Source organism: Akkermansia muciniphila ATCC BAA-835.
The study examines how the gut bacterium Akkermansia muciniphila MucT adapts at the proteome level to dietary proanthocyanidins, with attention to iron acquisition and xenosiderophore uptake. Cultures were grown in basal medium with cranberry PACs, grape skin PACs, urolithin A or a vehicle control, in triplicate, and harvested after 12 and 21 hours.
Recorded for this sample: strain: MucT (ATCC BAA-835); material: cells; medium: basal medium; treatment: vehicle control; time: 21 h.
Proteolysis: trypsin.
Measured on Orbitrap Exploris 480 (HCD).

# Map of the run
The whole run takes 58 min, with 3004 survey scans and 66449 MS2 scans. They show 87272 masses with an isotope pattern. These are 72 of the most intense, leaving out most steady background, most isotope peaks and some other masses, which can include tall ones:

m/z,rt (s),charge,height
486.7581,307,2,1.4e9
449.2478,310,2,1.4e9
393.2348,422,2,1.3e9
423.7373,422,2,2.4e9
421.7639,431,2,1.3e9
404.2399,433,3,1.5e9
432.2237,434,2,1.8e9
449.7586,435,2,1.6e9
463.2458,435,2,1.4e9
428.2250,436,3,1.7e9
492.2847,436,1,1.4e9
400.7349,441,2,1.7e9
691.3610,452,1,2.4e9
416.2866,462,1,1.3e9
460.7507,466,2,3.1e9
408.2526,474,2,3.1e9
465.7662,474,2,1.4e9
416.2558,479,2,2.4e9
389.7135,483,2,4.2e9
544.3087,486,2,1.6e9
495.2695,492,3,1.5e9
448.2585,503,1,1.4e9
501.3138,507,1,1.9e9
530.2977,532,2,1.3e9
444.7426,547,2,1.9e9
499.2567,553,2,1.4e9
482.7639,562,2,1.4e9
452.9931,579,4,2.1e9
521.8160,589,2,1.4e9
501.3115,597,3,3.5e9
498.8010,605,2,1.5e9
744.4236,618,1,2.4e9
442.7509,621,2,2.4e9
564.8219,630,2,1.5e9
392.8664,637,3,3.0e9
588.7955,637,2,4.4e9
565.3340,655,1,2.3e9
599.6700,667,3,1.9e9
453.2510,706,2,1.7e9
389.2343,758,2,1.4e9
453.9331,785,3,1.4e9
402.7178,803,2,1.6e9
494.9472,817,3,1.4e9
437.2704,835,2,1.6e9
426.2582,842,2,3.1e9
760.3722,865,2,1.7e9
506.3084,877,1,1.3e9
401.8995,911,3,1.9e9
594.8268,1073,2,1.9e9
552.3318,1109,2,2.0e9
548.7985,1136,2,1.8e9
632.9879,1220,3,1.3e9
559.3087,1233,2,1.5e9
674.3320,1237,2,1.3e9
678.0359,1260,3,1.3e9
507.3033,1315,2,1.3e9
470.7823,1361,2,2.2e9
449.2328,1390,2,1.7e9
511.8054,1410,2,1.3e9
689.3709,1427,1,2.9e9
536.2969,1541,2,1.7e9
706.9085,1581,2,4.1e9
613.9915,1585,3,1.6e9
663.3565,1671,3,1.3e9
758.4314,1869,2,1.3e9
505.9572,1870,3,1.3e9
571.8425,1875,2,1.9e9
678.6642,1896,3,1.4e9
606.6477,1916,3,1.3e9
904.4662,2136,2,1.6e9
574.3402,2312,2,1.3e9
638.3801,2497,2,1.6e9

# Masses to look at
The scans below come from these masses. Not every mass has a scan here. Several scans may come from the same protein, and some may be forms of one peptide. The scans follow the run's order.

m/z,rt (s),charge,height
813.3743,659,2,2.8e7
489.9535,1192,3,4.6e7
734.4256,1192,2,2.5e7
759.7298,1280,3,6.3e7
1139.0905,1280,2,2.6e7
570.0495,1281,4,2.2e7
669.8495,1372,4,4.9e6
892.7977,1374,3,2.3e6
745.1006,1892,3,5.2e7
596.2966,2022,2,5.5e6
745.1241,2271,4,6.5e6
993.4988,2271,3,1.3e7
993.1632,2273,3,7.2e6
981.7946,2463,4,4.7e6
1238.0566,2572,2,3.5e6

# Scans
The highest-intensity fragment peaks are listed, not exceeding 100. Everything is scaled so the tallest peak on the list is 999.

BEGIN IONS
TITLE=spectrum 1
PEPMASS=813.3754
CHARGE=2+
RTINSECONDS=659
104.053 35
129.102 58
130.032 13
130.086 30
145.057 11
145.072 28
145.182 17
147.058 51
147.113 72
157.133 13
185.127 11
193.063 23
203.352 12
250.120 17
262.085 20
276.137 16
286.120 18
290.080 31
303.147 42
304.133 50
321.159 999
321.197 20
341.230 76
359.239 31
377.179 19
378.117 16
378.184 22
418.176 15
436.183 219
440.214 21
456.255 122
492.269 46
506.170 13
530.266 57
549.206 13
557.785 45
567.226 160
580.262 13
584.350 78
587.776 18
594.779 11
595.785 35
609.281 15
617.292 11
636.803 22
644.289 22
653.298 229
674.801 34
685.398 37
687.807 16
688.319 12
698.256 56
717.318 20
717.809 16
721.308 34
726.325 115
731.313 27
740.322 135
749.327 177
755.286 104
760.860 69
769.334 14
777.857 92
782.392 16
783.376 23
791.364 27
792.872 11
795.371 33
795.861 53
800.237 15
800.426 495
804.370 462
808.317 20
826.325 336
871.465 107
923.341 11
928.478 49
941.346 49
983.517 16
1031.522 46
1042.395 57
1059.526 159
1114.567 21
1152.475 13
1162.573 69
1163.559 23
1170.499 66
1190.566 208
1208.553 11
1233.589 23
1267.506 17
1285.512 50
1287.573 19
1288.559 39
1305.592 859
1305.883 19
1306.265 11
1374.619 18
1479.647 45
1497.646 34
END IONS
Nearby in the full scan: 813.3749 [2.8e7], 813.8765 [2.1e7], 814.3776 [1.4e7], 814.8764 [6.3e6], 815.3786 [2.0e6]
Possible identities: no peptide assigned

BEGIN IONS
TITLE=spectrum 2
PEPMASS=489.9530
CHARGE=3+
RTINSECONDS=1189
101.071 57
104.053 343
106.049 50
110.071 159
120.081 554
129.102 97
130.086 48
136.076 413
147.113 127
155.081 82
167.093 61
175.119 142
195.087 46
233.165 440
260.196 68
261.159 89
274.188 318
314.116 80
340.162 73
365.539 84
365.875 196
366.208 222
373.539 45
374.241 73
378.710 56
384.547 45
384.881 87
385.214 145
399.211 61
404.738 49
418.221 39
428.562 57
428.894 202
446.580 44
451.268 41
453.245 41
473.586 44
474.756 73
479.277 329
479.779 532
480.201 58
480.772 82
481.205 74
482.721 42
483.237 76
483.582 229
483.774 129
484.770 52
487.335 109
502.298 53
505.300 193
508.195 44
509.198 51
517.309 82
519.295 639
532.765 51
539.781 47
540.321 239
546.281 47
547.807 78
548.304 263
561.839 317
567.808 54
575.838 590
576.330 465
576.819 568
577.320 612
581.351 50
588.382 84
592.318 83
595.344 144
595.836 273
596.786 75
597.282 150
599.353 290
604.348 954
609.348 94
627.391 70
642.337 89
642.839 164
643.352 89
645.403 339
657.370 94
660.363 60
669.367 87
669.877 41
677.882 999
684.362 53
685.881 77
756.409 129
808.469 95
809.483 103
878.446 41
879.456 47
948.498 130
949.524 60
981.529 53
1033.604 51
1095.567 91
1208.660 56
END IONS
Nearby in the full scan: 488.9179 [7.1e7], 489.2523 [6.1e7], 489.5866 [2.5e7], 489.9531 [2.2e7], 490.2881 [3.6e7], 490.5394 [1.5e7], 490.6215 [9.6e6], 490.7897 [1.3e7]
Possible identities:
1. LFQNRPLPQNIK [99%]
Source protein: DUF3472 domain-containing protein (Amuc_1603, B2ULN6)
Interpreted peaks: 101.071 [Imm-Q], 120.081 [Imm-F], 129.102 [y1-H2O], 130.086 [y1-NH3], 147.113 [y1], 233.165 [a2], 260.196 [y2], 261.159 [b2], 340.162 [internal PQN], 374.241 [y3], 378.710 [b6^2], 399.211 [internal QNR], 453.245 [internal LPQN], 483.774 [b8^2], 502.298 [y4], 540.321 [y9^2], 546.281 [internal FQNR], 547.807 [b9^2], 595.836 [b10-H2O^2], 599.353 [y5], 604.348 [y10^2], 642.337 [b5-NH3], 669.367 [y11-NH3^2], 677.882 [y11^2], 756.409 [b6], 809.483 [y7], 949.524 [b8-NH3], 1208.660 [b10]
Likely co-fragmented peptide: RIEARPTAAALYGTALRK [z=4] - 487.335 [y4], 588.382 [y5], 645.403 [y6], 808.469 [y7]

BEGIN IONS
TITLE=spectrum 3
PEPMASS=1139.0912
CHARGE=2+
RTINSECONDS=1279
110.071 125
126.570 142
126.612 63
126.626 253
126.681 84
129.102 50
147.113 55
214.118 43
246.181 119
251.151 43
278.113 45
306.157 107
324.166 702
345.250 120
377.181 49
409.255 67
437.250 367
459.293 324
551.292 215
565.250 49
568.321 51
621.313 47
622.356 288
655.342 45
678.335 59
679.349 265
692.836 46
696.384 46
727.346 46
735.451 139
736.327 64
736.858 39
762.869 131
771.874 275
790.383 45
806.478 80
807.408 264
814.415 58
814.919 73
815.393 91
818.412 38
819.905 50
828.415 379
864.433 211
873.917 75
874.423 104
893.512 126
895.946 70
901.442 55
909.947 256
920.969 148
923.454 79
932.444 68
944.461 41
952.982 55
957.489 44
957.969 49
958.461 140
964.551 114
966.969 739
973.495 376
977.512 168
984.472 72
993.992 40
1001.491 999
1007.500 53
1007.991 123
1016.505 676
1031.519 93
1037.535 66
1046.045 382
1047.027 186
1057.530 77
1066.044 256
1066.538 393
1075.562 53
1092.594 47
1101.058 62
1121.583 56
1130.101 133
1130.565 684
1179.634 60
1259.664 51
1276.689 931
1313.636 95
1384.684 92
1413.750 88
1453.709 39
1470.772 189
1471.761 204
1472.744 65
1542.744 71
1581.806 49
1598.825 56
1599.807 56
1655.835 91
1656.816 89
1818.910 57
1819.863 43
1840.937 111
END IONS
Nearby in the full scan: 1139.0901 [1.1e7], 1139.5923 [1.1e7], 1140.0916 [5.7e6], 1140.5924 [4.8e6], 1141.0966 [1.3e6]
Possible identities:
1. SVHINQQGHPSQASALYNVVK [99%]
Source protein: DUF3472 domain-containing protein (Amuc_1603, B2ULN6)
Interpreted peaks: 110.071 [Imm-H], 129.102 [y1-H2O], 147.113 [y1], 214.118 [internal NV], 246.181 [y2], 251.151 [internal HI], 278.113 [internal YN], 306.157 [b3-H2O], 324.166 [b3], 345.250 [y3], 377.181 [internal YNV], 409.255 [a4], 437.250 [b4], 459.293 [y4], 551.292 [b5], 622.356 [y5], 679.349 [b6], 692.836 [b13^2], 727.346 [b14-H2O^2], 762.869 [b15-H2O^2], 771.874 [b15^2], 790.383 [b7-NH3], 806.478 [y7], 807.408 [b7], 819.905 [b16-NH3^2], 828.415 [b16^2], 864.433 [b8], 893.512 [y8], 901.442 [b17-NH3^2], 909.947 [b17^2], 920.969 [y17^2], 957.969 [b18-H2O^2], 958.461 [b18-NH3^2], 964.551 [y9], 966.969 [b18^2], 973.495 [a9], 977.512 [y18^2], 984.472 [b9-NH3], 1001.491 [b9], 1007.500 [b19-H2O^2], 1007.991 [b19-NH3^2], 1016.505 [b19^2], 1037.535 [y19-NH3^2], 1046.045 [y19^2], 1057.530 [b20-NH3^2], 1066.044 [b20^2], 1066.538 [b20^2 isotope], 1092.594 [y10], 1179.634 [y11], 1259.664 [y12-NH3], 1276.689 [y12], 1313.636 [b12], 1384.684 [b13], 1413.750 [y13], 1470.772 [y14], 1542.744 [b15], 1581.806 [y15-NH3], 1598.825 [y15], 1655.835 [b16], 1840.937 [y17]

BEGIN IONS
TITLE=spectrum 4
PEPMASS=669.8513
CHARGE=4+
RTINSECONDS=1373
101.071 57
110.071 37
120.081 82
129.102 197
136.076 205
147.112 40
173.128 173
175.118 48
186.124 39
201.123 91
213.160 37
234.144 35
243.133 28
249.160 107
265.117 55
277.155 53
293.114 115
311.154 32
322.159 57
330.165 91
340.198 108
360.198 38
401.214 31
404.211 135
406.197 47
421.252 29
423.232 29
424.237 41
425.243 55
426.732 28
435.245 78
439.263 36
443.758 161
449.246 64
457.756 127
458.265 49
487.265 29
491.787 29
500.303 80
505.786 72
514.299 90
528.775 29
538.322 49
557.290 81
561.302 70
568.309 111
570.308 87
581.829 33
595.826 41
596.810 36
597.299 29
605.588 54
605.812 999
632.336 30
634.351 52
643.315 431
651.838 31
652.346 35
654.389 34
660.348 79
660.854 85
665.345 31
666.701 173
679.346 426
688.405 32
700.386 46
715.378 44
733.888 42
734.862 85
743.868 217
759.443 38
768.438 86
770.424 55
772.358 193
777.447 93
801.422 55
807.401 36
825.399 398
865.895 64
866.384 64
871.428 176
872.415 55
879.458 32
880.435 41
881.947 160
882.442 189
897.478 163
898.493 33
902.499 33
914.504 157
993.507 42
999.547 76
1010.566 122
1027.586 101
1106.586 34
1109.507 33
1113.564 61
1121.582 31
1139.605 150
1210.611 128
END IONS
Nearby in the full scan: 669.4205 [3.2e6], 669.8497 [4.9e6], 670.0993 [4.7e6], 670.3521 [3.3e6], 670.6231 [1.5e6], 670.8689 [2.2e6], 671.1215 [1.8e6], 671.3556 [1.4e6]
Possible identities:
1. KKTGQSNGLLYEFPGGKVEPGENAR [99%]
Source protein: 8-oxo-dGTP diphosphatase (Amuc_0100, B2ULQ1)
Interpreted peaks: 101.071 [Imm-Q], 120.081 [Imm-F], 129.102 [b2^2], 136.076 [Imm-Y], 175.118 [y1], 186.124 [internal GK], 249.160 [internal LY-CO], 265.117 [internal YE-CO], 277.155 [internal LY], 293.114 [internal YE], 322.159 [y6^2], 340.198 [internal PGGK], 360.198 [y3], 401.214 [b8^2], 404.211 [y12^3], 406.197 [internal LYE], 439.263 [internal PGGKV], 449.246 [b9-NH3^2], 457.756 [b9^2], 505.786 [b10-NH3^2], 514.299 [b10^2], 528.775 [y10^2], 557.290 [y11^2], 568.309 [internal PGGKVE], 595.826 [b11^2], 596.810 [y12-H2O^2], 597.299 [y12-NH3^2], 605.812 [y12^2], 643.315 [y6], 651.838 [b12-NH3^2], 660.348 [b12^2], 660.854 [b12^2 isotope], 665.345 [parent-H2O^4], 679.346 [y13^2], 733.888 [b13^2], 734.862 [y14-H2O^2], 743.868 [y14^2], 772.358 [y7], 801.422 [b8], 807.401 [y23^3], 825.399 [y15^2], 871.428 [y8], 881.947 [y16^2], 882.442 [y16^2 isotope], 897.478 [b9-NH3], 914.504 [b9], 1010.566 [b10-NH3], 1027.586 [b10], 1113.564 [y11], 1210.611 [y12]
Likely co-fragmented peptide: SIELENGHLLSK [z=2] - 147.112 [y1], 201.123 [b2], 234.144 [y2], 330.165 [b3], 654.389 [y6], 768.438 [y7], 1106.586 [b10], 1139.605 [y10]

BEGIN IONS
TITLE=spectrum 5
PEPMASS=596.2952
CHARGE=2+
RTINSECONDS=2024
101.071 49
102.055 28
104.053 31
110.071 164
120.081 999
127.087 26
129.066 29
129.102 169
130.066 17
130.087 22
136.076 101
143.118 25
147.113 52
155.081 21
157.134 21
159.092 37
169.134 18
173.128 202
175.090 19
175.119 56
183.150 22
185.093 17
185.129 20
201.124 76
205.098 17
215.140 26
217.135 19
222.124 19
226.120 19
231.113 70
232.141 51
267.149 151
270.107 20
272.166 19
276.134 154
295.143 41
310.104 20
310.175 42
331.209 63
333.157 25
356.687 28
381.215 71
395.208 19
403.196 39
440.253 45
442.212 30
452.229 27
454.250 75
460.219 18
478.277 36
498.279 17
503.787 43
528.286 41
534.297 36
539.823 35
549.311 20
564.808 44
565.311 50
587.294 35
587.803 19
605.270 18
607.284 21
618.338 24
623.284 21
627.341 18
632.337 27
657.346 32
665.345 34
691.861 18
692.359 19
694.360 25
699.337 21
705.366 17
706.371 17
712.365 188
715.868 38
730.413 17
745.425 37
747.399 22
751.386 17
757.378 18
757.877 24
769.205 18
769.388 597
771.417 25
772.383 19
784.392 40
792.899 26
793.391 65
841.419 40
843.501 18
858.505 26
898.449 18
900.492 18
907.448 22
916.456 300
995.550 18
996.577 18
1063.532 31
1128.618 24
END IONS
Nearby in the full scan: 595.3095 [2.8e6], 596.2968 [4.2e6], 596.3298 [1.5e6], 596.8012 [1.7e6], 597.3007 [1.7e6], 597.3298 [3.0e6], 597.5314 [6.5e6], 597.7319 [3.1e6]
Possible identities:
1. GAFFGPSFAYK [99%]
Source protein: DUF3472 domain-containing protein (Amuc_1603, B2ULN6)
Interpreted peaks: 101.071 [a2], 120.081 [Imm-F], 127.087 [internal GP-CO], 129.066 [b2], 129.102 [y1-H2O], 130.087 [y1-NH3], 136.076 [Imm-Y], 147.113 [y1], 155.081 [internal GP], 185.093 [internal PS], 205.098 [internal FG], 267.149 [internal FF-CO], 276.134 [b3], 295.143 [internal FF], 310.175 [y2], 356.687 [y6^2], 381.215 [y3], 403.196 [internal PSFA], 528.286 [y4], 587.294 [parent-H2O^2], 694.360 [y6-H2O], 712.365 [y6], 769.388 [y7], 898.449 [y8-H2O], 916.456 [y8], 1063.532 [y9]

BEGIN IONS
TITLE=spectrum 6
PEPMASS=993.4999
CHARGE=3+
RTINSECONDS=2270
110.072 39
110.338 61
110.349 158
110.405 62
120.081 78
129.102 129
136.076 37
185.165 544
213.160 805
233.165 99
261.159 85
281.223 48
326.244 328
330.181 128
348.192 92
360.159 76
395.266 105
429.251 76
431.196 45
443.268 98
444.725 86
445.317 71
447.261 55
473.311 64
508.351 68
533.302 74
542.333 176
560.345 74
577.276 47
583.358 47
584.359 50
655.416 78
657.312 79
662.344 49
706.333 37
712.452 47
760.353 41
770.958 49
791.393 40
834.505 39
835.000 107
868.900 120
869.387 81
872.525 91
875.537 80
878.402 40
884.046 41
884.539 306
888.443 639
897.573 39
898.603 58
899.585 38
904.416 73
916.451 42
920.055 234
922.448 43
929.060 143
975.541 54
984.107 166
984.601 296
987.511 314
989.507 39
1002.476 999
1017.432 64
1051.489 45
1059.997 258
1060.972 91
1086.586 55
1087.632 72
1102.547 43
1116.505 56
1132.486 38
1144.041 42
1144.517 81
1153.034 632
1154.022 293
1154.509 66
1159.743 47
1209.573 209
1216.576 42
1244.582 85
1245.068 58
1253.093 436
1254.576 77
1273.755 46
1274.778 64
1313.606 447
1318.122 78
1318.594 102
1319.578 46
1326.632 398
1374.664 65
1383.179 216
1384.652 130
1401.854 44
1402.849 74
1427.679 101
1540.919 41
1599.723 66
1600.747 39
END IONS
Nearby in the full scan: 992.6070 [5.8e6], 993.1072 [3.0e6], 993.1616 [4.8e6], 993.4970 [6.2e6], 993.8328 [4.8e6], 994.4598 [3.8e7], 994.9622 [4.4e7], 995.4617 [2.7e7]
Possible identities:
1. VIIFSIWDPVAHGDNPNDVPEEERTK isolated at M+1 [99%]
Source protein: DUF3472 domain-containing protein (Amuc_1603, B2ULN6)
Interpreted peaks: 110.072 [Imm-H], 120.081 [Imm-F], 129.102 [y1-H2O], 185.165 [a2], 213.160 [b2], 233.165 [internal IF-CO], 261.159 [internal IF], 326.244 [b3], 330.181 [internal IFS-H2O], 348.192 [internal IFS], 444.725 [y7^2], 445.317 [a4], 473.311 [b4], 533.302 [y4], 542.333 [b5-H2O], 560.345 [b5], 577.276 [internal PVAHGD], 655.416 [b6-H2O], 657.312 [y11^2], 662.344 [y5], 791.393 [y6], 868.900 [y15^2], 888.443 [y7], 904.416 [y16^2], 922.448 [y24^3], 987.511 [y8], 1002.476 [y18^2], 1051.489 [y19-NH3^2], 1059.997 [y19^2], 1102.547 [y9], 1144.041 [y20-H2O^2], 1144.517 [y20-NH3^2], 1153.034 [y20^2], 1209.573 [y21^2], 1216.576 [y10], 1244.582 [y22-NH3^2], 1253.093 [y22^2], 1318.122 [y23-NH3^2], 1326.632 [y23^2], 1374.664 [y24-NH3^2], 1383.179 [y24^2], 1427.679 [y12], 1599.723 [y14]

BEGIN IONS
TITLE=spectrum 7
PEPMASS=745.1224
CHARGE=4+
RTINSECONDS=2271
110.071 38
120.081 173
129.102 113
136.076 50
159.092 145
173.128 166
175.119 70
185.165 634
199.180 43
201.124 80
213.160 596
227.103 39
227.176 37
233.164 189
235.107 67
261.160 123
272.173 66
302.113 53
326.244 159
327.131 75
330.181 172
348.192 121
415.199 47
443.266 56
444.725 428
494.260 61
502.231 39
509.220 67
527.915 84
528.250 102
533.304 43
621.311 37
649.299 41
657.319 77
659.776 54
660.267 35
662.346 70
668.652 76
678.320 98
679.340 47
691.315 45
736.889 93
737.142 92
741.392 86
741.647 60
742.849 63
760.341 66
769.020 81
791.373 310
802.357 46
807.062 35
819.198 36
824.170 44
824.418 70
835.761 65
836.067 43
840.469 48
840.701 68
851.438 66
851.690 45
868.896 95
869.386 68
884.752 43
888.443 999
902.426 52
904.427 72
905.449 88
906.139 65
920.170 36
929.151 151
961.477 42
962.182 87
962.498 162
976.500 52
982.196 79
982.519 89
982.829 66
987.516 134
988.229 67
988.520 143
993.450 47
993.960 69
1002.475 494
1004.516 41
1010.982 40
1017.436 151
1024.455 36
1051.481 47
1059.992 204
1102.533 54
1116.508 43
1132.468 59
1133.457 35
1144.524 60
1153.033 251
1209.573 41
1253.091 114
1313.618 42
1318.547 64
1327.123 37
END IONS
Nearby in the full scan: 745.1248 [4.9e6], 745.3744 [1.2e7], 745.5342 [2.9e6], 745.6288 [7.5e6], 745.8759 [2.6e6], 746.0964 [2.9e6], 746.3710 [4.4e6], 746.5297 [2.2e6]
Possible identities:
1. VIIFSIWDPVAHGDNPNDVPEEERTK [99%]
Source protein: DUF3472 domain-containing protein (Amuc_1603, B2ULN6)
Interpreted peaks: 110.071 [Imm-H], 120.081 [Imm-F], 129.102 [y1-H2O], 159.092 [Imm-W], 173.128 [internal SI-CO], 185.165 [a2], 199.180 [internal II-CO], 201.124 [internal SI], 213.160 [b2], 227.103 [internal PE], 227.176 [internal II], 233.164 [internal IF-CO], 235.107 [internal FS], 261.160 [internal IF], 302.113 [internal WD], 326.244 [b3], 327.131 [internal DNP], 330.181 [internal IFS-H2O], 348.192 [internal IFS], 415.199 [internal IWD], 444.725 [y7^2], 494.260 [y8^2], 502.231 [internal SIWD], 533.304 [y4], 657.319 [y11^2], 662.346 [y5], 668.652 [y18^3], 769.020 [y20^3], 791.373 [y14-H2O^2], 824.418 [b15-NH3^2], 868.896 [y15^2], 884.752 [y23^3], 888.443 [y7], 904.427 [y16^2], 987.516 [y8], 988.520 [y8 isotope], 993.960 [y18-NH3^2], 1002.475 [y18^2], 1051.481 [y19-NH3^2], 1059.992 [y19^2], 1102.533 [y9], 1144.524 [y20-NH3^2], 1153.033 [y20^2], 1209.573 [y21^2], 1253.091 [y22^2], 1313.618 [y11]

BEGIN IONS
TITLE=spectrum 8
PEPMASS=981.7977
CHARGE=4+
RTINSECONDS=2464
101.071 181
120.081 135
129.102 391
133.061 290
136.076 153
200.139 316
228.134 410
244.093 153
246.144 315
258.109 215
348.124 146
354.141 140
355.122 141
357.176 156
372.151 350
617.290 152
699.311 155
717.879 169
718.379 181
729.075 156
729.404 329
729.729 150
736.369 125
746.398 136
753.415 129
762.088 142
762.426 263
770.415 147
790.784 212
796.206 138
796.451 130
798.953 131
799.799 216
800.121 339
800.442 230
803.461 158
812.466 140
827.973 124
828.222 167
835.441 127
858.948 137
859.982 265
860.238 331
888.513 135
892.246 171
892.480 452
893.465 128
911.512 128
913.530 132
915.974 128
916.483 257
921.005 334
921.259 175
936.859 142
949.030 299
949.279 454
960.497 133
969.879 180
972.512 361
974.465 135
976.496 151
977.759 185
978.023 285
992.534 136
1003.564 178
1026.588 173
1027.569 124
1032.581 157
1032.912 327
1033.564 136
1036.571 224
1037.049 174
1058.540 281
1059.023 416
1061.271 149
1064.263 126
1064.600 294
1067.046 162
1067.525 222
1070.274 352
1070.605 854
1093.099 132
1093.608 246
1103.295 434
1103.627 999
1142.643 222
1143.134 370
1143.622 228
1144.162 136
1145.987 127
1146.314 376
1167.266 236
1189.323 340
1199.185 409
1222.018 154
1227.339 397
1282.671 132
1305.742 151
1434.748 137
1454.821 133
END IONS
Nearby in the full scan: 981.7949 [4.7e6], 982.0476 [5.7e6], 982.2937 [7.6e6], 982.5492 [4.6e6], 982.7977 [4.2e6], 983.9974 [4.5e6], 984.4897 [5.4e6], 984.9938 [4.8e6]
Possible identities:
1. MTDFKLFQNRPLPQNIKLVLPDKAVTSLVQENIN [90%]
Source protein: DUF3472 domain-containing protein (Amuc_1603, B2ULN6)
Interpreted peaks: 101.071 [Imm-Q], 120.081 [Imm-F], 133.061 [y1], 228.134 [y2-H2O], 246.144 [y2], 348.124 [b3], 354.141 [internal QEN-H2O], 357.176 [internal VQE], 372.151 [internal QEN], 617.290 [y5], 729.075 [b18^3], 729.404 [b18^3 isotope], 736.369 [b6], 746.398 [b12^2], 762.088 [b19^3], 762.426 [b19^3 isotope], 799.799 [b20^3], 858.948 [b14^2], 915.974 [b15^2], 916.483 [y8], 936.859 [b24^3], 949.030 [y33^4], 949.279 [y33^4 isotope], 969.879 [b25^3], 972.512 [b16^2], 1003.564 [b26^3], 1027.569 [b17-H2O^2], 1032.581 [b27^3], 1032.912 [b27^3 isotope], 1036.571 [b17^2], 1070.274 [b28^3], 1070.605 [b28^3 isotope], 1093.099 [b18^2], 1093.608 [b18^2 isotope], 1103.295 [b29^3], 1103.627 [b29^3 isotope], 1142.643 [b19^2], 1145.987 [b30^3], 1146.314 [b30^3 isotope], 1199.185 [b20^2]

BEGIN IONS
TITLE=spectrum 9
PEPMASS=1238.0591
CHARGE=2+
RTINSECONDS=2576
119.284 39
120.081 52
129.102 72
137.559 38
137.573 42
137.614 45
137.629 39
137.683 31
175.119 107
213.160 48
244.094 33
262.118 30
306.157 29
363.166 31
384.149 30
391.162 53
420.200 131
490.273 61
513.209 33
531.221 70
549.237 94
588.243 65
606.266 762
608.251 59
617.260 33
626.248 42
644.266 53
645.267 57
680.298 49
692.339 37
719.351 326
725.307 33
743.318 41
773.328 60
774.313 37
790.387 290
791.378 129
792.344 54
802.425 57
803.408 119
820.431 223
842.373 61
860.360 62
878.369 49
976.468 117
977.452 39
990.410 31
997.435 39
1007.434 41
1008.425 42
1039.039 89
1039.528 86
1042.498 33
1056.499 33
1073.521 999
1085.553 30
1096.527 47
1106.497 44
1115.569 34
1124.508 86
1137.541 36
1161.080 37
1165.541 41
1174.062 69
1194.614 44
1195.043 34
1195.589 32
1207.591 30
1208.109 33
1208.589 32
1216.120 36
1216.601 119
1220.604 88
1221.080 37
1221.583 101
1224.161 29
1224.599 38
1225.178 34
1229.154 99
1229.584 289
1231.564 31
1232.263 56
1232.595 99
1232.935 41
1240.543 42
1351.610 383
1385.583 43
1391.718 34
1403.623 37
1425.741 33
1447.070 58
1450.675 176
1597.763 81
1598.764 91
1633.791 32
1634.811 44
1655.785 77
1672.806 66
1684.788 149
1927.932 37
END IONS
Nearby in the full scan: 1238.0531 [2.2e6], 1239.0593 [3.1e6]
Possible identities:
1. FGGEGTGGQSFVDYPWAIGENMR [99%]
Source protein: DUF3472 domain-containing protein (Amuc_1603, B2ULN6)
Interpreted peaks: 120.081 [Imm-F], 175.119 [y1], 244.094 [internal EN], 262.118 [b3], 306.157 [y2], 363.166 [a4], 391.162 [b4], 420.200 [y3], 531.221 [b6-H2O], 549.237 [b6], 588.243 [b7-H2O], 606.266 [y5], 645.267 [b8-H2O], 719.351 [y6], 773.328 [b9-H2O], 774.313 [b9-NH3], 790.387 [y7], 860.360 [b10-H2O], 878.369 [b10], 976.468 [y8], 1007.434 [b11-H2O], 1008.425 [b11-NH3], 1056.499 [y9-NH3], 1073.521 [y9], 1106.497 [b12-H2O], 1124.508 [b12], 1351.610 [y11], 1385.583 [b14-NH3], 1450.675 [y12], 1597.763 [y13], 1598.764 [y13 isotope], 1684.788 [y14]

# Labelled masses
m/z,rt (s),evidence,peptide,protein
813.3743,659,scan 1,not assigned,-
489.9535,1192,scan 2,LFQNRPLPQNIK,DUF3472 domain-containing protein (B2ULN6)
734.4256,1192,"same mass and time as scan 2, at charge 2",LFQNRPLPQNIK,DUF3472 domain-containing protein (B2ULN6)
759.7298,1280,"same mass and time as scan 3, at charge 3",SVHINQQGHPSQASALYNVVK,DUF3472 domain-containing protein (B2ULN6)
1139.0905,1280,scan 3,SVHINQQGHPSQASALYNVVK,DUF3472 domain-containing protein (B2ULN6)
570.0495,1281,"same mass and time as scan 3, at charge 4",SVHINQQGHPSQASALYNVVK,DUF3472 domain-containing protein (B2ULN6)
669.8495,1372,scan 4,KKTGQSNGLLYEFPGGKVEPGENAR,8-oxo-dGTP diphosphatase (B2ULQ1)
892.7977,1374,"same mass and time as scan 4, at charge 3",KKTGQSNGLLYEFPGGKVEPGENAR,8-oxo-dGTP diphosphatase (B2ULQ1)
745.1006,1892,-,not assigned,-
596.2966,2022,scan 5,GAFFGPSFAYK,DUF3472 domain-containing protein (B2ULN6)
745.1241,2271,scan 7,VIIFSIWDPVAHGDNPNDVPEEERTK,DUF3472 domain-containing protein (B2ULN6)
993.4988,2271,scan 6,VIIFSIWDPVAHGDNPNDVPEEERTK isolated at M+1,DUF3472 domain-containing protein (B2ULN6)
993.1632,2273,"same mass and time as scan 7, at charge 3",VIIFSIWDPVAHGDNPNDVPEEERTK,DUF3472 domain-containing protein (B2ULN6)
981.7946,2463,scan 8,MTDFKLFQNRPLPQNIKLVLPDKAVTSLVQENIN,DUF3472 domain-containing protein (B2ULN6)
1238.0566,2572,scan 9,FGGEGTGGQSFVDYPWAIGENMR,DUF3472 domain-containing protein (B2ULN6)

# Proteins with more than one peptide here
- Scans 2, 3, 5, 6, 7, 8 and 9: 6 peptides of DUF3472 domain-containing protein (Amuc_1603, B2ULN6). These scans cover residues 35-55, 86-111, 124-146, 209-219 and 261-294 of its 294 residues.